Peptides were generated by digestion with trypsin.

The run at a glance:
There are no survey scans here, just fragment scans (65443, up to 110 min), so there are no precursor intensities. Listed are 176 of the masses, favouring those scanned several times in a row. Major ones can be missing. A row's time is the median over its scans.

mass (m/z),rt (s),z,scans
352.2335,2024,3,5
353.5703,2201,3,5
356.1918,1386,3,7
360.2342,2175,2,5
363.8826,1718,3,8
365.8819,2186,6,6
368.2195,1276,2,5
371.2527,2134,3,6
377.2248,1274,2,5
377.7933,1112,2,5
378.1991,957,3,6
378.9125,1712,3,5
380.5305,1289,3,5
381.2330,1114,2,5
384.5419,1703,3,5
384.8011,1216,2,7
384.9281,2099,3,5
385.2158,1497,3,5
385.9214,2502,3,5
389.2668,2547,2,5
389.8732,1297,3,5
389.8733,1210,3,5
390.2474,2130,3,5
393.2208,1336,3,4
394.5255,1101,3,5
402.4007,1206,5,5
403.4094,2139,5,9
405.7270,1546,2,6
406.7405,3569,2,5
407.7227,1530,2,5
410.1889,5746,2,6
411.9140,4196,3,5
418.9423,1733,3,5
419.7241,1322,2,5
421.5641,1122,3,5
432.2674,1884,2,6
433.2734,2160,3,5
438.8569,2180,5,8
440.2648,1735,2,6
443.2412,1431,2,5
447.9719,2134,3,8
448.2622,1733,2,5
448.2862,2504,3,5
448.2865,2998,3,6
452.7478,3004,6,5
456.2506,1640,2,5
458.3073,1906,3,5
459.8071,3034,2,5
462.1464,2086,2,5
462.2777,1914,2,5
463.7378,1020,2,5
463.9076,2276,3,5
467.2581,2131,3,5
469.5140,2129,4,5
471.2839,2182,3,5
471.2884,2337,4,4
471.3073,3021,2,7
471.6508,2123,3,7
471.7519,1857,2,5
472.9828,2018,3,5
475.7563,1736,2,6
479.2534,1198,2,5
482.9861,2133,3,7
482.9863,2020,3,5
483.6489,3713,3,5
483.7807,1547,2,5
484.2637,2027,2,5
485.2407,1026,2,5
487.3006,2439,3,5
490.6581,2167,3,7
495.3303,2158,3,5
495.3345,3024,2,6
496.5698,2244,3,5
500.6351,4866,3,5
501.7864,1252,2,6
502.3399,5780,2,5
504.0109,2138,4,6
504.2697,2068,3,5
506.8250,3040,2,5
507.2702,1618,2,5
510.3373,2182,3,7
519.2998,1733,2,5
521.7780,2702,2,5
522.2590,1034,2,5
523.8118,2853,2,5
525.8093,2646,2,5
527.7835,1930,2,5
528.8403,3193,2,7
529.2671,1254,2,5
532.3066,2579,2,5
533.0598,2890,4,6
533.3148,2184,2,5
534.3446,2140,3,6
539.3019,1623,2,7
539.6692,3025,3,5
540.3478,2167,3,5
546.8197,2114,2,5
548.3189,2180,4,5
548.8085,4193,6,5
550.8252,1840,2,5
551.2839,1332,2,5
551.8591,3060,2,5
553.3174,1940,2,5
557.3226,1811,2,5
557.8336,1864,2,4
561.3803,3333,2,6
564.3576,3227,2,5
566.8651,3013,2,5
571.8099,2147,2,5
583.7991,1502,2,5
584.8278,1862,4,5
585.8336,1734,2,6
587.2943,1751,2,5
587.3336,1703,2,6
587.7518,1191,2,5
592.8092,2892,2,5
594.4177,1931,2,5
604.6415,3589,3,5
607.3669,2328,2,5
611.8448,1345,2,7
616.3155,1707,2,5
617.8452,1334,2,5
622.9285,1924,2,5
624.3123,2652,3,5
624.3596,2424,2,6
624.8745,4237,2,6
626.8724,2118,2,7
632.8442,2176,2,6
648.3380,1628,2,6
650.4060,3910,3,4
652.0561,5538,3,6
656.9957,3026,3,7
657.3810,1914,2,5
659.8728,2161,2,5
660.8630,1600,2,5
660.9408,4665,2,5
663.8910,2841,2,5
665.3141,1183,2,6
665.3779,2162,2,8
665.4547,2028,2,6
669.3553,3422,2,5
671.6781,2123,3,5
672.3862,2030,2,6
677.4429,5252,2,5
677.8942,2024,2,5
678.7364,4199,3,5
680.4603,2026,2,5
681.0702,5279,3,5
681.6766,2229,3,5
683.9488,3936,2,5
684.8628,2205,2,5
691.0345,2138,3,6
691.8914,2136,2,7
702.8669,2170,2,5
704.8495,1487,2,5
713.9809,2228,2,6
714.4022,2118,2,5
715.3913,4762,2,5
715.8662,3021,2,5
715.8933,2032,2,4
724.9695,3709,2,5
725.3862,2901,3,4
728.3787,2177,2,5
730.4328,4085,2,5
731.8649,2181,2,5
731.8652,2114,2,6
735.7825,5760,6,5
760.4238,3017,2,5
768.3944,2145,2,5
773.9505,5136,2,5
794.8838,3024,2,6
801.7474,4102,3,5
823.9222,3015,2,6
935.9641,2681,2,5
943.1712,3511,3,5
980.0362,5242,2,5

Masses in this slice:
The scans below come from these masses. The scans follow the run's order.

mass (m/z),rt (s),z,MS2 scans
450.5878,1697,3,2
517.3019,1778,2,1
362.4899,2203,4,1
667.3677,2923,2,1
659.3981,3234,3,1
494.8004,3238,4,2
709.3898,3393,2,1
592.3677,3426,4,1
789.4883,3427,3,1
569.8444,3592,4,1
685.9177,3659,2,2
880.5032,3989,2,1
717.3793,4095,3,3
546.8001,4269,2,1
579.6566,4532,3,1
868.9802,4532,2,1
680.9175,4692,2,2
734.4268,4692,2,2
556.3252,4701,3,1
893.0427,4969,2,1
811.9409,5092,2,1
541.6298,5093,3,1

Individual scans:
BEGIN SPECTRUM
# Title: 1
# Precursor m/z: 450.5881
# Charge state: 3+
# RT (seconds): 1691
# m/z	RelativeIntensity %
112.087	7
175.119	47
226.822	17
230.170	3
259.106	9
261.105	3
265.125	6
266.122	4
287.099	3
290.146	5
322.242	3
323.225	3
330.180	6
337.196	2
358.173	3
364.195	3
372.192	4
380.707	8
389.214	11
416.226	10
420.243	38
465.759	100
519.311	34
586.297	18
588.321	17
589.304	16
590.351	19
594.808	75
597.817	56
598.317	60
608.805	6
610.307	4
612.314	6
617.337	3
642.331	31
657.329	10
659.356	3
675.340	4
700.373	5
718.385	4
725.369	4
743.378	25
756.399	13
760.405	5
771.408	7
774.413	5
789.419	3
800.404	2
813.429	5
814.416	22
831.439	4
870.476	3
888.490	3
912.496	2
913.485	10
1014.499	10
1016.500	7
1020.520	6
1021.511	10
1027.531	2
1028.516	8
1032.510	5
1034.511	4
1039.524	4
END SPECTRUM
Sequence: [TMTpro]-DVATGGRVDR - 0.99
Peak annotations: y9(2+) 465.759 | y1 175.119 | b1 420.243 | b2 519.311 | y6-17 642.331 | y7-17 743.378 | y8-17 814.416 | b3 590.351 | b9(2+) 588.321 | y3 389.214 | y8(2+) 416.226 | y9-17 913.485 | y7(2+) 380.707 | imm(R-17) 112.087 | y6(2+) 330.180 | y7 760.405 | y2 290.146 | y8-18 813.429 | y8 831.439 | y3-17 372.192 | y6 659.356 | y9-18 912.496

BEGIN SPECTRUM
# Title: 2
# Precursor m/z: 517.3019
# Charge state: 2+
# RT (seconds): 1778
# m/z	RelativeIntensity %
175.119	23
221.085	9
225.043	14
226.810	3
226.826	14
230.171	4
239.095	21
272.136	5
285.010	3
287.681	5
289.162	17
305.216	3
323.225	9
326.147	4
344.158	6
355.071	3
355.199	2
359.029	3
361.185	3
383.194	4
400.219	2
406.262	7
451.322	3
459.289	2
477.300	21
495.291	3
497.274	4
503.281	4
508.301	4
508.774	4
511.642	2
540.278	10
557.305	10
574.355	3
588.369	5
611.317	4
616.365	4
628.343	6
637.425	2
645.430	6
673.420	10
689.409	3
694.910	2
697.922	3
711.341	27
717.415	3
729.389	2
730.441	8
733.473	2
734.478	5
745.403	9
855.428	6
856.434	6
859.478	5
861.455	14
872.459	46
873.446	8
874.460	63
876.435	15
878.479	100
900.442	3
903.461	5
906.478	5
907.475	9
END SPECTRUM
Sequence: [TMTpro]-TAPVGER - 0.99
Peak annotations: y1 175.119 | b2 477.300 | y5-17 540.278 | b4 673.420 | y5 557.305 | b5 730.441 | b1 406.262 | y6 628.343 | y3-17 344.158 | a4 645.430 | b6 859.478 | y6-17 611.317 | precursor-18(2+) 508.301 | b3 574.355 | tag ion 305.216 | y3 361.185 | b2-18 459.289

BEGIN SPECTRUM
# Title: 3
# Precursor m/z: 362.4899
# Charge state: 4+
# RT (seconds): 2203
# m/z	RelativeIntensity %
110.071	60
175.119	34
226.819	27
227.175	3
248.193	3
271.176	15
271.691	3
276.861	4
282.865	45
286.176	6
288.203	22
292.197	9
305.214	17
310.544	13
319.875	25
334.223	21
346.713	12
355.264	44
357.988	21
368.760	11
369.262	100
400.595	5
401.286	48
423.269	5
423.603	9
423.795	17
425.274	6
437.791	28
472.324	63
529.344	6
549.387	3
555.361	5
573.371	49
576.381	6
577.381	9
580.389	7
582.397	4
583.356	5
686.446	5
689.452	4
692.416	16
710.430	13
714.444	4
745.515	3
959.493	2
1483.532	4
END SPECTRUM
Sequence: [TMTpro]-K[TMTpro]HTALIR - 0.99
Peak annotations: b1(2+) 369.262 | y4 472.324 | imm(H) 110.071 | y5 573.371 | y3 401.286 | y1 175.119 | b2(2+) 437.791 | y2 288.203 | precursor-18(4+) 357.988 | tag ion 305.214 | y6-18 692.416 | y2-17 271.176 | y6 710.430 | y6-18(2+) 346.713 | b2(3+) 292.197 | int. TAL 286.176 | y5-18 555.361 | int. LI 227.175

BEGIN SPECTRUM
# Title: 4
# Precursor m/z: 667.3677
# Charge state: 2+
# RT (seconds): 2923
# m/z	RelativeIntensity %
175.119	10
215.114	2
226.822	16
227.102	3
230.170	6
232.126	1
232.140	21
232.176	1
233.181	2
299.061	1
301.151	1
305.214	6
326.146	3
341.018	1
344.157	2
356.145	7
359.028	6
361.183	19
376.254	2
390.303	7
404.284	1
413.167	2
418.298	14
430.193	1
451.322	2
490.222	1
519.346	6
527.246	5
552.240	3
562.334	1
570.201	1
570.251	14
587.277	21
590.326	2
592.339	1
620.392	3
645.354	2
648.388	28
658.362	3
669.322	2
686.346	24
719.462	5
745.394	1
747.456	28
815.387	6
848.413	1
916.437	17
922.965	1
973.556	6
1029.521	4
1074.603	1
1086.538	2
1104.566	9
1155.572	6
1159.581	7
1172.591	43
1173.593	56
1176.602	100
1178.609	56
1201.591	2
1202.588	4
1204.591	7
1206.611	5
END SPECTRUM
Sequence: [TMTpro]-LTEVPEEGR - 0.99
Peak annotations: b4 747.456 | b3 648.388 | y6 686.346 | y2 232.140 | y5 587.277 | y3 361.183 | y8 916.437 | b1 418.298 | y5-17 570.251 | y1 175.119 | a1 390.303 | int. PEE 356.145 | tag ion 305.214 | y7 815.387 | b2 519.346 | b6 973.556 | a4 719.462 | precursor-18(2+) 658.362 | a3 620.392 | y6-17 669.322 | y2-17 215.114 | y3-17 344.157 | int. PEEG 413.167 | y4 490.222

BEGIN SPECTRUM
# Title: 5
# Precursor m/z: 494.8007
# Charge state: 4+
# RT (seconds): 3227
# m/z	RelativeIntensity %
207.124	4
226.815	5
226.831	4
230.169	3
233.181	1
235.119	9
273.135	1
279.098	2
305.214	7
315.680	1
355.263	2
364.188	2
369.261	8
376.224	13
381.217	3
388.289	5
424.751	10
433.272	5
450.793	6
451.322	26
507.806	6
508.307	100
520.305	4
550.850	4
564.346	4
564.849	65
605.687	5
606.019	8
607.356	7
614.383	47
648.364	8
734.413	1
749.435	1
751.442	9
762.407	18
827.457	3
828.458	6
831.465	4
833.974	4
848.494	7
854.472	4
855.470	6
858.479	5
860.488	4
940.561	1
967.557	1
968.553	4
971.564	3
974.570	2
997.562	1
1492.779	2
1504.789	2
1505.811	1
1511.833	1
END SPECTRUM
Sequence: [TMTpro]-K[TMTpro]YDLPHYK[TMTpro] - 0.99
Peak annotations: b3(2+) 508.307 | b4(2+) 564.849 | y2 614.383 | y1 451.322 | y3(2+) 376.224 | y4(2+) 424.751 | y3 751.442 | int. PH 235.119 | b1(2+) 369.261 | y4 848.494 | tag ion 305.214 | b2(2+) 450.793 | y4-17 831.465 | int. PH-28 207.124 | int. YD 279.098 | y3-17 734.413

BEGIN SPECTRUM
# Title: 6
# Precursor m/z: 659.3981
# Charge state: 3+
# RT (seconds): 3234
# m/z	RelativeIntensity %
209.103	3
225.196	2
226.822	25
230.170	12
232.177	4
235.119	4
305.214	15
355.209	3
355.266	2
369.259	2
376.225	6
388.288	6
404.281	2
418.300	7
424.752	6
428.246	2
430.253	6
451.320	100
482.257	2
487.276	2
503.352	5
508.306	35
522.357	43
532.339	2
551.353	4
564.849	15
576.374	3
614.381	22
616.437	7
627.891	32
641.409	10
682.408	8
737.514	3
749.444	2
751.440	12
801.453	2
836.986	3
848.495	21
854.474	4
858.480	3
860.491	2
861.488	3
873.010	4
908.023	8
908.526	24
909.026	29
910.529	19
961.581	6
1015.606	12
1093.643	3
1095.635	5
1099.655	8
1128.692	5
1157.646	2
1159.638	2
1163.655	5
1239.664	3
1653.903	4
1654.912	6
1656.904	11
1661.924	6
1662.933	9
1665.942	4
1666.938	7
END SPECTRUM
Same neutral mass as scan 5, in a different charge state and at about the same time. The peaks in common include scan 5's b3(2+), b4(2+), y1, y2, y3, y3(2+), y4 and y4(2+).
Sequence: [TMTpro]-K[TMTpro]YDLPHYK[TMTpro] - 0.99
Peak annotations: y1 451.320 | b3(2+) 508.306 | y2 614.381 | y4 848.495 | b4(2+) 564.849 | tag ion 305.214 | y3 751.440 | b3 1015.606 | y4(2+) 424.752 | y3(2+) 376.225 | y5 961.581 | b4 1128.692 | b1 737.514 | y7 1239.664 | b1(2+) 369.259

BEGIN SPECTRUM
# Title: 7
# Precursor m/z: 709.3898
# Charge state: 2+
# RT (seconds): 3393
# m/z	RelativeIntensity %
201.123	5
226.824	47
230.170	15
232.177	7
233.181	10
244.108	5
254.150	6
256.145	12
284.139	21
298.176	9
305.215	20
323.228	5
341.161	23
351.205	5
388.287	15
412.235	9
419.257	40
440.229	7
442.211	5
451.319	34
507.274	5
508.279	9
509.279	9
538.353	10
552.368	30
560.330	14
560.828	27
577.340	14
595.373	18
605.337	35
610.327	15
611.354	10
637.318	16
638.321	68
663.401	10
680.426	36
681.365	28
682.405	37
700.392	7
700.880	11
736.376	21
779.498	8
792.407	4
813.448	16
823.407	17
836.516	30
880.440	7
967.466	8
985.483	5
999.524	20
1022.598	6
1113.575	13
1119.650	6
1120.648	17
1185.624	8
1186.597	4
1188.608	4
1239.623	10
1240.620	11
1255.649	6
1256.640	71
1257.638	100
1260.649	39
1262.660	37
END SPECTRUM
Sequence: [TMTpro]-NWMSGSK[TMTpro] - 0.99
Peak annotations: b1 419.257 | y4 682.405 | b2 605.337 | y1 451.319 | b3 736.376 | y6 999.524 | tag ion 305.215 | y3 595.373 | b4 823.407 | y5 813.448 | a2 577.340 | precursor-17(2+) 700.880 | y2 538.353 | b6 967.466 | precursor-18(2+) 700.392

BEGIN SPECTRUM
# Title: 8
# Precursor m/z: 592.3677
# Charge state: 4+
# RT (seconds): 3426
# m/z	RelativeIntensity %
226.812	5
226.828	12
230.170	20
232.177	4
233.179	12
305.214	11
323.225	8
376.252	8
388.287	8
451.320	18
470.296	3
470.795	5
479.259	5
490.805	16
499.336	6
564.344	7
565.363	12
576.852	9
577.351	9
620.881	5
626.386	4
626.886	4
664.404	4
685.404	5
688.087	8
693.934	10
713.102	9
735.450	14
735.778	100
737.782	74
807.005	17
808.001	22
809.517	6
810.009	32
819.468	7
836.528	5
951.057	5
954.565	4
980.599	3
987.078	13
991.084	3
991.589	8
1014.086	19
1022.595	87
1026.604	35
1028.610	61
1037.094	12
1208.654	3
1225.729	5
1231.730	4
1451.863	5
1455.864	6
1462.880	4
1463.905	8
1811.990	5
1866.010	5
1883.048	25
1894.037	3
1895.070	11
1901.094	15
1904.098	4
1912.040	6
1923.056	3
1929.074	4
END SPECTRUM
Sequence: [TMTpro]-AGK[TMTpro]DFLEK[TMTpro]NK[TMTpro] - 0.90
Peak annotations: y1 451.320 | b4(2+) 490.805 | y2 565.363 | tag ion 305.214 | y6(2+) 693.934 | b1 376.252 | b5(2+) 564.344 | y3(2+) 499.336 | b7(2+) 685.404 | b6(2+) 620.881 | y9(3+) 664.404 | b4 980.599

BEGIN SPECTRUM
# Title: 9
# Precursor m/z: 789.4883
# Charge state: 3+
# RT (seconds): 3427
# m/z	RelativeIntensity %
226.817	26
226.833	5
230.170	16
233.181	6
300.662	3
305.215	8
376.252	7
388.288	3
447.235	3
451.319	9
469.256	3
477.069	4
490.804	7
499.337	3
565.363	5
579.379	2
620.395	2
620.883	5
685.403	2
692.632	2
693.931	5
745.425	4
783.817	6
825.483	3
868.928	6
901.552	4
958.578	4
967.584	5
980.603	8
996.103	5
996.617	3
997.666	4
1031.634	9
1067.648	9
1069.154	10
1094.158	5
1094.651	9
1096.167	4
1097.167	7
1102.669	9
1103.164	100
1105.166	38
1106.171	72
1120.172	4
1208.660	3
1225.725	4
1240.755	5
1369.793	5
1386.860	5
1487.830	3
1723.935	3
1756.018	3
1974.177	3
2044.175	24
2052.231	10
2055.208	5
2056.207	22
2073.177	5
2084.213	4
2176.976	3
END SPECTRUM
The same neutral mass as scan 8, in a different charge state and at about the same time. Shared peaks include scan 8's b4, b4(2+), b6(2+), b7(2+), y1, y2, y3(2+) and y6(2+).
Sequence: [TMTpro]-AGK[TMTpro]DFLEK[TMTpro]NK[TMTpro] - 0.99
Peak annotations: y1 451.319 | b4 980.603 | tag ion 305.215 | b4(2+) 490.804 | b1 376.252 | precursor-17(3+) 783.817 | b7 1369.793 | y2 565.363 | b6(2+) 620.883 | y9(2+) 996.103 | y6(2+) 693.931 | b6 1240.755 | y6 1386.860 | b8(2+) 901.552 | y3 997.666 | b9(2+) 958.578 | y3(2+) 499.337 | y9-17 1974.177 | b7(2+) 685.403 | y5(2+) 620.395

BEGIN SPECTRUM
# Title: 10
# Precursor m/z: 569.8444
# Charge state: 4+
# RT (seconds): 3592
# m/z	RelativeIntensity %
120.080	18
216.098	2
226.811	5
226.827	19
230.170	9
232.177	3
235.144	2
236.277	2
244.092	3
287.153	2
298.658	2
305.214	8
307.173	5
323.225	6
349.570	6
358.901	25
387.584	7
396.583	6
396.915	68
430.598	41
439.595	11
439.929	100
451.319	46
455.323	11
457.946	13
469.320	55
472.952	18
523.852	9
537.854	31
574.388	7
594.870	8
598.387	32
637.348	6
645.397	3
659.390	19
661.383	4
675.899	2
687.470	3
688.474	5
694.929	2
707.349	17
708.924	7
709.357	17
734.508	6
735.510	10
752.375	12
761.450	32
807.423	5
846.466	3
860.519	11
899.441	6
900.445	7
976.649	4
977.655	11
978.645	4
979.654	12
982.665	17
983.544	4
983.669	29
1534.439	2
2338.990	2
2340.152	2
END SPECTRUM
Sequence: [TMTpro]-K[TMTpro]SLHNEVVYFK[TMTpro] - 0.98
Peak annotations: b6(3+) 439.929 | b5(3+) 396.915 | b3(2+) 469.320 | y1 451.319 | y3 761.450 | y2 598.387 | b4(2+) 537.854 | b4(3+) 358.901 | b6(2+) 659.390 | b7(3+) 472.952 | imm(F) 120.080 | y4 860.519 | tag ion 305.214 | b5(2+) 594.870 | b7(2+) 708.924 | int. NE 244.092 | int. NE-28 216.098

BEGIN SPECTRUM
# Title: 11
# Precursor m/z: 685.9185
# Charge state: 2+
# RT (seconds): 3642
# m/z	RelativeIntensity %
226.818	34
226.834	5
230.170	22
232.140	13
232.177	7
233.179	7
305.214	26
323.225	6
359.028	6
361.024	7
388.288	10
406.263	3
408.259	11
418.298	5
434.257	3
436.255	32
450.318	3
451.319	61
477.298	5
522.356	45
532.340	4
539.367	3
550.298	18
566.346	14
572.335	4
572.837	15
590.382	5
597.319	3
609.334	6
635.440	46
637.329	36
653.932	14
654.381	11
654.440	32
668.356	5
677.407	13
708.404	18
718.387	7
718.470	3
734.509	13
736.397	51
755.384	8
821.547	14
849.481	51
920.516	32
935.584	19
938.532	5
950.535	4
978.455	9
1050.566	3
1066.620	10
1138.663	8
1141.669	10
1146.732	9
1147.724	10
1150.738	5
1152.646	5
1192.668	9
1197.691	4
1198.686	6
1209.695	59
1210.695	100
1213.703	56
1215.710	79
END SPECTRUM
Sequence: [TMTpro]-MNSVLAK[TMTpro] - 0.99
Peak annotations: y1 451.319 | b5 849.481 | b4 736.397 | y3 635.440 | y2 522.356 | b3 637.329 | b1 436.255 | b6 920.516 | tag ion 305.214 | y6 935.584 | a4 708.404 | b2 550.298 | y5 821.547 | y4 734.509 | precursor-17(2+) 677.407 | a1 408.259 | b4-18 718.387 | a3 609.334

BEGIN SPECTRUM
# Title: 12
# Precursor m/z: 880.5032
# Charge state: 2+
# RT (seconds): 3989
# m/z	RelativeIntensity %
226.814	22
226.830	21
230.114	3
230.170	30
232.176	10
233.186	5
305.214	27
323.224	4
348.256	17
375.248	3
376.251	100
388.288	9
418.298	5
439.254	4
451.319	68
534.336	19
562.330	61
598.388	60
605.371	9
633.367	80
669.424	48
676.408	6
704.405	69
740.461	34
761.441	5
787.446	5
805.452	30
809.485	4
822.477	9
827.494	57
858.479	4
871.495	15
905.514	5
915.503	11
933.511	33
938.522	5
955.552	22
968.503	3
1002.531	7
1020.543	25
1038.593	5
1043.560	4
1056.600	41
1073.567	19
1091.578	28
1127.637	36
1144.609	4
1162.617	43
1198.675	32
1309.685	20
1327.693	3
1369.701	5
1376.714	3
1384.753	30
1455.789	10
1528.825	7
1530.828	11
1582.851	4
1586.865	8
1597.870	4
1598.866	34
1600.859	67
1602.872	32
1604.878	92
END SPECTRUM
Sequence: [TMTpro]-AWAATQSAAFK[TMTpro] - 0.99
Peak annotations: b1 376.251 | b3 633.367 | b4 704.405 | y1 451.319 | b2 562.330 | y2 598.388 | y5 827.494 | y3 669.424 | b9 1162.617 | y7 1056.600 | y8 1127.637 | y4 740.461 | b6 933.511 | y9 1198.675 | y10 1384.753 | b5 805.452 | b8 1091.578 | tag ion 305.214 | b7 1020.543 | y6 955.552 | b10 1309.685 | a2 534.336 | b8-18 1073.567 | a1 348.256 | precursor-18(2+) 871.495 | b6-18 915.503 | a3 605.371 | b7-18 1002.531 | a4 676.408 | b5-18 787.446 | y6-17 938.522 | a6 905.514 | y7-18 1038.593 | b9-18 1144.609 | y5-18 809.485 | int. TQ 230.114

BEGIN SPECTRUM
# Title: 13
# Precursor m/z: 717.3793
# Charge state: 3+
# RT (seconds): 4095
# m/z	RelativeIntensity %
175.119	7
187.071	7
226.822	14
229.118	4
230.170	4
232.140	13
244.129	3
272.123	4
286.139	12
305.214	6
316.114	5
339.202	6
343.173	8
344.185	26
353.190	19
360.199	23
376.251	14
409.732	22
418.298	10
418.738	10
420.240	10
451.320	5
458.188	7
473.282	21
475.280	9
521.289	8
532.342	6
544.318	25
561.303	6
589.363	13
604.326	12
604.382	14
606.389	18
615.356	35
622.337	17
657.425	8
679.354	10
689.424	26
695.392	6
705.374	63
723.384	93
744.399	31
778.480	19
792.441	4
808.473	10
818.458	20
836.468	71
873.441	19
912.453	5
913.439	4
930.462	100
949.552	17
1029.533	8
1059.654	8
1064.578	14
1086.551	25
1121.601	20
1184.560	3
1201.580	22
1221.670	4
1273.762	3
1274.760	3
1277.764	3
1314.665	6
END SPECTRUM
Sequence: [TMTpro]-DTTTIIDGVGEEAAIQGR - 0.99
Peak annotations: y9 930.462 | b4 723.384 | b5 836.468 | b4-18 705.374 | y6 615.356 | y7 744.399 | y11 1086.551 | y5 544.318 | y3 360.199 | y12 1201.580 | y4 473.282 | b5-18 818.458 | b8 1121.601 | y8 873.441 | b3 622.337 | b6 949.552 | b7 1064.578 | y2 232.140 | int. IDG 286.139 | b3-18 604.326 | b1 420.240 | a5 808.473 | b2 521.289 | y3-17 343.173 | y10 1029.533 | y1 175.119 | int. GE 187.071 | a4 695.392 | y13 1314.665 | tag ion 305.214 | int. GEE 316.114 | y9-18 912.453 | int. ID 229.118 | int. DGV 272.123 | y9-17 913.439 | y12-17 1184.560

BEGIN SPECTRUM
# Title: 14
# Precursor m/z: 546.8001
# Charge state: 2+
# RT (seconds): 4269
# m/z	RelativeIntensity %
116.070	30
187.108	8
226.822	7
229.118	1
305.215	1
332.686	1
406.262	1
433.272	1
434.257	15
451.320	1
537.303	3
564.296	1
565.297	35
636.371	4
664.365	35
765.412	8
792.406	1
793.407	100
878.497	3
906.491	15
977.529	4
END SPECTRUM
Sequence: [TMTpro]-EMVELAP - 0.99
Peak annotations: b4 793.407 | b3 664.365 | b2 565.297 | y1 116.070 | b5 906.491 | b1 434.257 | y2 187.108 | a4 765.412 | a3 636.371 | b6 977.529 | a5 878.497 | a2 537.303 | int. VE 229.118 | a1 406.262 | tag ion 305.215

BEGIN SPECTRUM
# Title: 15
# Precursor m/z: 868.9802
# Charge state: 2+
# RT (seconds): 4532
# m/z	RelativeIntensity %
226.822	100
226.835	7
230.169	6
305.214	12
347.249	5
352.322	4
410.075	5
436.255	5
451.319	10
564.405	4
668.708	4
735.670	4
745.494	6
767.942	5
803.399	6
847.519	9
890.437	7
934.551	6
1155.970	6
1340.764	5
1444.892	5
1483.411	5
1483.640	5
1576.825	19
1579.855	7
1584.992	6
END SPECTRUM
Sequence: [TMTpro]-MFGYSPGELK[TMTpro] - 0.99
Peak annotations: tag ion 305.214 | y1 451.319 | y5 847.519 | b5 890.437 | b4 803.399 | y6 934.551 | b1 436.255 | y2 564.405

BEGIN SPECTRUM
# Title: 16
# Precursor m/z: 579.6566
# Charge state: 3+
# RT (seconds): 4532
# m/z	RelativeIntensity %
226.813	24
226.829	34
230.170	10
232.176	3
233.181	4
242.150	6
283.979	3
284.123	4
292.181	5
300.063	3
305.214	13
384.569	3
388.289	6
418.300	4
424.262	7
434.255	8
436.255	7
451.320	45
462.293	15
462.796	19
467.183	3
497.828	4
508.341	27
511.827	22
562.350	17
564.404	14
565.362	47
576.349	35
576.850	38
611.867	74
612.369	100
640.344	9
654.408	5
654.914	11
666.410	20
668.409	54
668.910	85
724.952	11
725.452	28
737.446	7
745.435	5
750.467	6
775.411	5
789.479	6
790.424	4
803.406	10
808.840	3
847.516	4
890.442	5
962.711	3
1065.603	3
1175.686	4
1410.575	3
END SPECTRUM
The same neutral mass as scan 15, at another charge and at about the same time. The peaks in common include scan 15's b1, b4, b5, y1, y2 and y5.
Sequence: [TMTpro]-MFGYSPGELK[TMTpro] - 0.90
Peak annotations: y1 451.320 | y2 564.404 | tag ion 305.214 | b4 803.406 | b3 640.344 | y5(2+) 424.262 | b1 436.255 | y4 750.467 | a4 775.411 | b5 890.442 | y5 847.516

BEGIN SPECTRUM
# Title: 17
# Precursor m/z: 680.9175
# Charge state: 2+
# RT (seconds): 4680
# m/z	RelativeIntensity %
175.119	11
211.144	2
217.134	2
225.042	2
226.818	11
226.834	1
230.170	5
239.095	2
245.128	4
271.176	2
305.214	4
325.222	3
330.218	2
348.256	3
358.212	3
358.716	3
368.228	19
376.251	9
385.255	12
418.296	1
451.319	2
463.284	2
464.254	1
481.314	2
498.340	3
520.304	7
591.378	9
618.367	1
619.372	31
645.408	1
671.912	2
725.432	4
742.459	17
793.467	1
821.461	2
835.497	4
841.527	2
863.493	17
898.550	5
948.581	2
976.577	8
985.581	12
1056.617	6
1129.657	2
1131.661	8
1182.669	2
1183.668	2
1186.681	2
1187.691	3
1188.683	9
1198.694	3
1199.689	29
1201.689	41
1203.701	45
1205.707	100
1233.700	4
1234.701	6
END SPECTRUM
Sequence: [TMTpro]-ASGVPFIPLR - 0.99
Peak annotations: b4 619.372 | y3-17 368.228 | b6 863.493 | y6 742.459 | y9 985.581 | y3 385.255 | y1 175.119 | b1 376.251 | a4 591.378 | b7 976.577 | b3 520.304 | y8 898.550 | y6-17 725.432 | tag ion 305.214 | a6 835.497 | a1 348.256 | int. PFI 358.212 | y4 498.340 | b2 463.284 | precursor-18(2+) 671.912 | y2-17 271.176 | a7 948.581 | y7 841.527 | y4-17 481.314 | y5 645.408

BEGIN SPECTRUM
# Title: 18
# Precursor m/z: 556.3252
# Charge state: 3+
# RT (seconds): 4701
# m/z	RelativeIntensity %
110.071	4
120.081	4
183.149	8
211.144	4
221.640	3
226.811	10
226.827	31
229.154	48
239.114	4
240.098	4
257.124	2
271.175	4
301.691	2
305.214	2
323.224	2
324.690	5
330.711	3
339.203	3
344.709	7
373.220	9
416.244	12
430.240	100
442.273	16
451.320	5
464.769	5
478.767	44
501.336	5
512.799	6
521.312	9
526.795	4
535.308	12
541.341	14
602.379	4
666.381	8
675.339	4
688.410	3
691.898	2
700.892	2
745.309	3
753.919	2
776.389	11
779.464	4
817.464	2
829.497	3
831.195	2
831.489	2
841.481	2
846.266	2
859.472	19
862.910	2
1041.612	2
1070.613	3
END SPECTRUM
Sequence: [TMTpro]-HVFGNPLIQQPL - 0.99
Peak annotations: b5(2+) 430.240 | y2 229.154 | b6(2+) 478.767 | b5 859.472 | b1 442.273 | b2 541.341 | b7(2+) 535.308 | b4(2+) 373.220 | b3(2+) 344.709 | b2(2+) 271.175 | imm(H) 110.071 | imm(F) 120.081 | y2-18 211.144 | b7-17(2+) 526.795 | b3 688.410 | y3-18 339.203 | b1(2+) 221.640 | tag ion 305.214 | int. QQ 257.124

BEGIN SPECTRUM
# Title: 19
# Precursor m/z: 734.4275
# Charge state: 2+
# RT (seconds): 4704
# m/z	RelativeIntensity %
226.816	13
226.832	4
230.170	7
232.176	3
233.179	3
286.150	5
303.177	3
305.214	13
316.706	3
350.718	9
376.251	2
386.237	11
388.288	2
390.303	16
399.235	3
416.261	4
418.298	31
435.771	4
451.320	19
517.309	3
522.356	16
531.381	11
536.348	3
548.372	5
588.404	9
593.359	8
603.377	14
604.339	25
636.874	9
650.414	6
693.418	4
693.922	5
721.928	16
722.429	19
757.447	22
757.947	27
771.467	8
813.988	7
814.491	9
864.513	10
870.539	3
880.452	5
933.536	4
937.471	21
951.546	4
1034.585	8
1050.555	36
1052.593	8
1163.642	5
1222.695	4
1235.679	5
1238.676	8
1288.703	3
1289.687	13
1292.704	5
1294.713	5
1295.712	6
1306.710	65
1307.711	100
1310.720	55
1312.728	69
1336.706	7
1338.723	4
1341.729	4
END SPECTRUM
Sequence: [TMTpro]-ILGFESTIGAR - 0.99
Peak annotations: y10 1050.555 | b1 418.298 | y6 604.339 | y9 937.471 | a1 390.303 | tag ion 305.214 | b2 531.381 | b5 864.513 | b3 588.404 | b7 1052.593 | b7-18 1034.585 | y3-17 286.150 | y8 880.452 | b6 951.546 | b6-18 933.536 | b9 1222.695 | y4 416.261 | y3 303.177 | y5 517.309 | y4-17 399.235

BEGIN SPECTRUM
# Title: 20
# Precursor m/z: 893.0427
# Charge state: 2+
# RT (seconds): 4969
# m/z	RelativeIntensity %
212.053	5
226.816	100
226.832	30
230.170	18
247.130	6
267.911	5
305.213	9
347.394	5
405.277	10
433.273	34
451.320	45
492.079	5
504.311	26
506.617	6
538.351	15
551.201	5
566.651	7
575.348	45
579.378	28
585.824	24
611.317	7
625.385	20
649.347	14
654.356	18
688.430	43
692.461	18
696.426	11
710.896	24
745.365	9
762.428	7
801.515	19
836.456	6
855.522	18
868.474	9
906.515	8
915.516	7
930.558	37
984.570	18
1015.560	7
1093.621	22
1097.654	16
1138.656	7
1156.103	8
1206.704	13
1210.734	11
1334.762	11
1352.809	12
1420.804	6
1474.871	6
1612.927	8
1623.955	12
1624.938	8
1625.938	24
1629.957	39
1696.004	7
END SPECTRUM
Sequence: [TMTpro]-QAAILEYLQK[TMTpro] - 0.99
Peak annotations: b3 575.348 | y1 451.320 | b4 688.430 | b6 930.558 | b1 433.273 | y2 579.378 | b2 504.311 | b7 1093.621 | b5 801.515 | y3 692.461 | y5 984.570 | y4 855.522 | y6 1097.654 | b8 1206.704 | y9 1352.809 | b9 1334.762 | y7 1210.734 | a1 405.277 | tag ion 305.213

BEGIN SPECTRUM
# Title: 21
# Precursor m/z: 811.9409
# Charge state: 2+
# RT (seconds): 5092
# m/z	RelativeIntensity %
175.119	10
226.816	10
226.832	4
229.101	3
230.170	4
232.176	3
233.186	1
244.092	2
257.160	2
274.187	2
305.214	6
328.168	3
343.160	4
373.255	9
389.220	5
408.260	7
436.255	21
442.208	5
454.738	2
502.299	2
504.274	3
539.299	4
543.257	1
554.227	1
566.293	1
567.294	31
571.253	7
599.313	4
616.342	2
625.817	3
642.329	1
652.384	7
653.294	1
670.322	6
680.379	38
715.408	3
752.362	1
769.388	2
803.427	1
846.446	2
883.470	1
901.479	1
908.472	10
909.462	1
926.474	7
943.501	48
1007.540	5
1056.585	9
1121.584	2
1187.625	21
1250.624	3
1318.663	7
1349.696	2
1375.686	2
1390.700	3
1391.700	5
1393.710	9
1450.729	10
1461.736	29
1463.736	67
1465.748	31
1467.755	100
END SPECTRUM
Sequence: [TMTpro]-MMIPMVNEVVR - 0.99
Peak annotations: y8 943.501 | b3 680.379 | b2 567.294 | y10 1187.625 | b1 436.255 | b5 908.472 | y1 175.119 | y9 1056.585 | y3 373.255 | int. PMVNE 571.253 | a3 652.384 | a1 408.260 | y8-17 926.474 | int. PMVNEV 670.322 | tag ion 305.214 | int. PMVN 442.208 | b6 1007.540 | int. VNE 343.160 | y5-17 599.313 | a2 539.299 | b8 1250.624 | y6 715.408 | int. PMV 328.168 | int. PM 229.101 | y2-17 257.160 | y4 502.299 | int. NE 244.092 | y5 616.342 | y2 274.187 | b7 1121.584 | y7 846.446 | b9 1349.696 | precursor-17(2+) 803.427

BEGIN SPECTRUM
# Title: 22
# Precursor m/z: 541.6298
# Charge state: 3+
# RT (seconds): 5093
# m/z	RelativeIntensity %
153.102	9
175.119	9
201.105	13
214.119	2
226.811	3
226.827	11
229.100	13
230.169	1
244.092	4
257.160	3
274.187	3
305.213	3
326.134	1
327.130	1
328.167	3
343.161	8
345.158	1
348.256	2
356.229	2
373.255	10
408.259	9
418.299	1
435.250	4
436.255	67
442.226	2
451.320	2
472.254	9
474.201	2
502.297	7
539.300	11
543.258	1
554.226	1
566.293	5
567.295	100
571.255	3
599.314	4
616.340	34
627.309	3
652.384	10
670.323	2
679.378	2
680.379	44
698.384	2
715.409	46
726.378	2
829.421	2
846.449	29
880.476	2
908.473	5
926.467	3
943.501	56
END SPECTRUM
The same neutral mass as scan 21, in a different charge state and at about the same time. Recurring here: scan 21's y1, y2, y3, y4, y5, y6, y7 and y8.
Sequence: [TMTpro]-MMIPMVNEVVR - 0.99
Peak annotations: b2 567.295 | b1 436.255 | y8 943.501 | y6 715.409 | b3 680.379 | y5 616.340 | y7 846.449 | int. PM 229.100 | int. PM-28 201.105 | a2 539.300 | a3 652.384 | y3 373.255 | y1 175.119 | a1 408.259 | y8(2+) 472.254 | int. VNE 343.161 | y4 502.297 | b5 908.473 | int. NE 244.092 | y5-17 599.314 | tag ion 305.213 | y8-17 926.467 | y2 274.187 | y2-17 257.160 | int. PMVNE 571.255 | int. PMV 328.167 | int. VNEV 442.226 | int. PMVNEV 670.323 | a5 880.476 | y6-17 698.384 | y3-17 356.229 | int. VN 214.119 | y7-17 829.421 | int. MVNE 474.201 | int. MVN 345.158

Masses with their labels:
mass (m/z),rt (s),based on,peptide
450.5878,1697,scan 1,[TMTpro]-DVATGGRVDR
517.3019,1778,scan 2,[TMTpro]-TAPVGER
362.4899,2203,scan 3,[TMTpro]-K[TMTpro]HTALIR
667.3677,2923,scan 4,[TMTpro]-LTEVPEEGR
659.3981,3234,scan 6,[TMTpro]-K[TMTpro]YDLPHYK[TMTpro]
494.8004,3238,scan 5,[TMTpro]-K[TMTpro]YDLPHYK[TMTpro]
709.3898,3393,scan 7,[TMTpro]-NWMSGSK[TMTpro]
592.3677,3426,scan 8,[TMTpro]-AGK[TMTpro]DFLEK[TMTpro]NK[TMTpro]
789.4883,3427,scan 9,[TMTpro]-AGK[TMTpro]DFLEK[TMTpro]NK[TMTpro]
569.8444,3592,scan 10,[TMTpro]-K[TMTpro]SLHNEVVYFK[TMTpro]
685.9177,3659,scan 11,[TMTpro]-MNSVLAK[TMTpro]
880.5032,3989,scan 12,[TMTpro]-AWAATQSAAFK[TMTpro]
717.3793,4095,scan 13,[TMTpro]-DTTTIIDGVGEEAAIQGR
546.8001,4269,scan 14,[TMTpro]-EMVELAP
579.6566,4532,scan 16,[TMTpro]-MFGYSPGELK[TMTpro]
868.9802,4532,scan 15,[TMTpro]-MFGYSPGELK[TMTpro]
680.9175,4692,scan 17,[TMTpro]-ASGVPFIPLR
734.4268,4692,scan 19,[TMTpro]-ILGFESTIGAR
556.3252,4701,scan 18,[TMTpro]-HVFGNPLIQQPL
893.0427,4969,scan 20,[TMTpro]-QAAILEYLQK[TMTpro]
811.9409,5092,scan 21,[TMTpro]-MMIPMVNEVVR
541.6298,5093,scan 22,[TMTpro]-MMIPMVNEVVR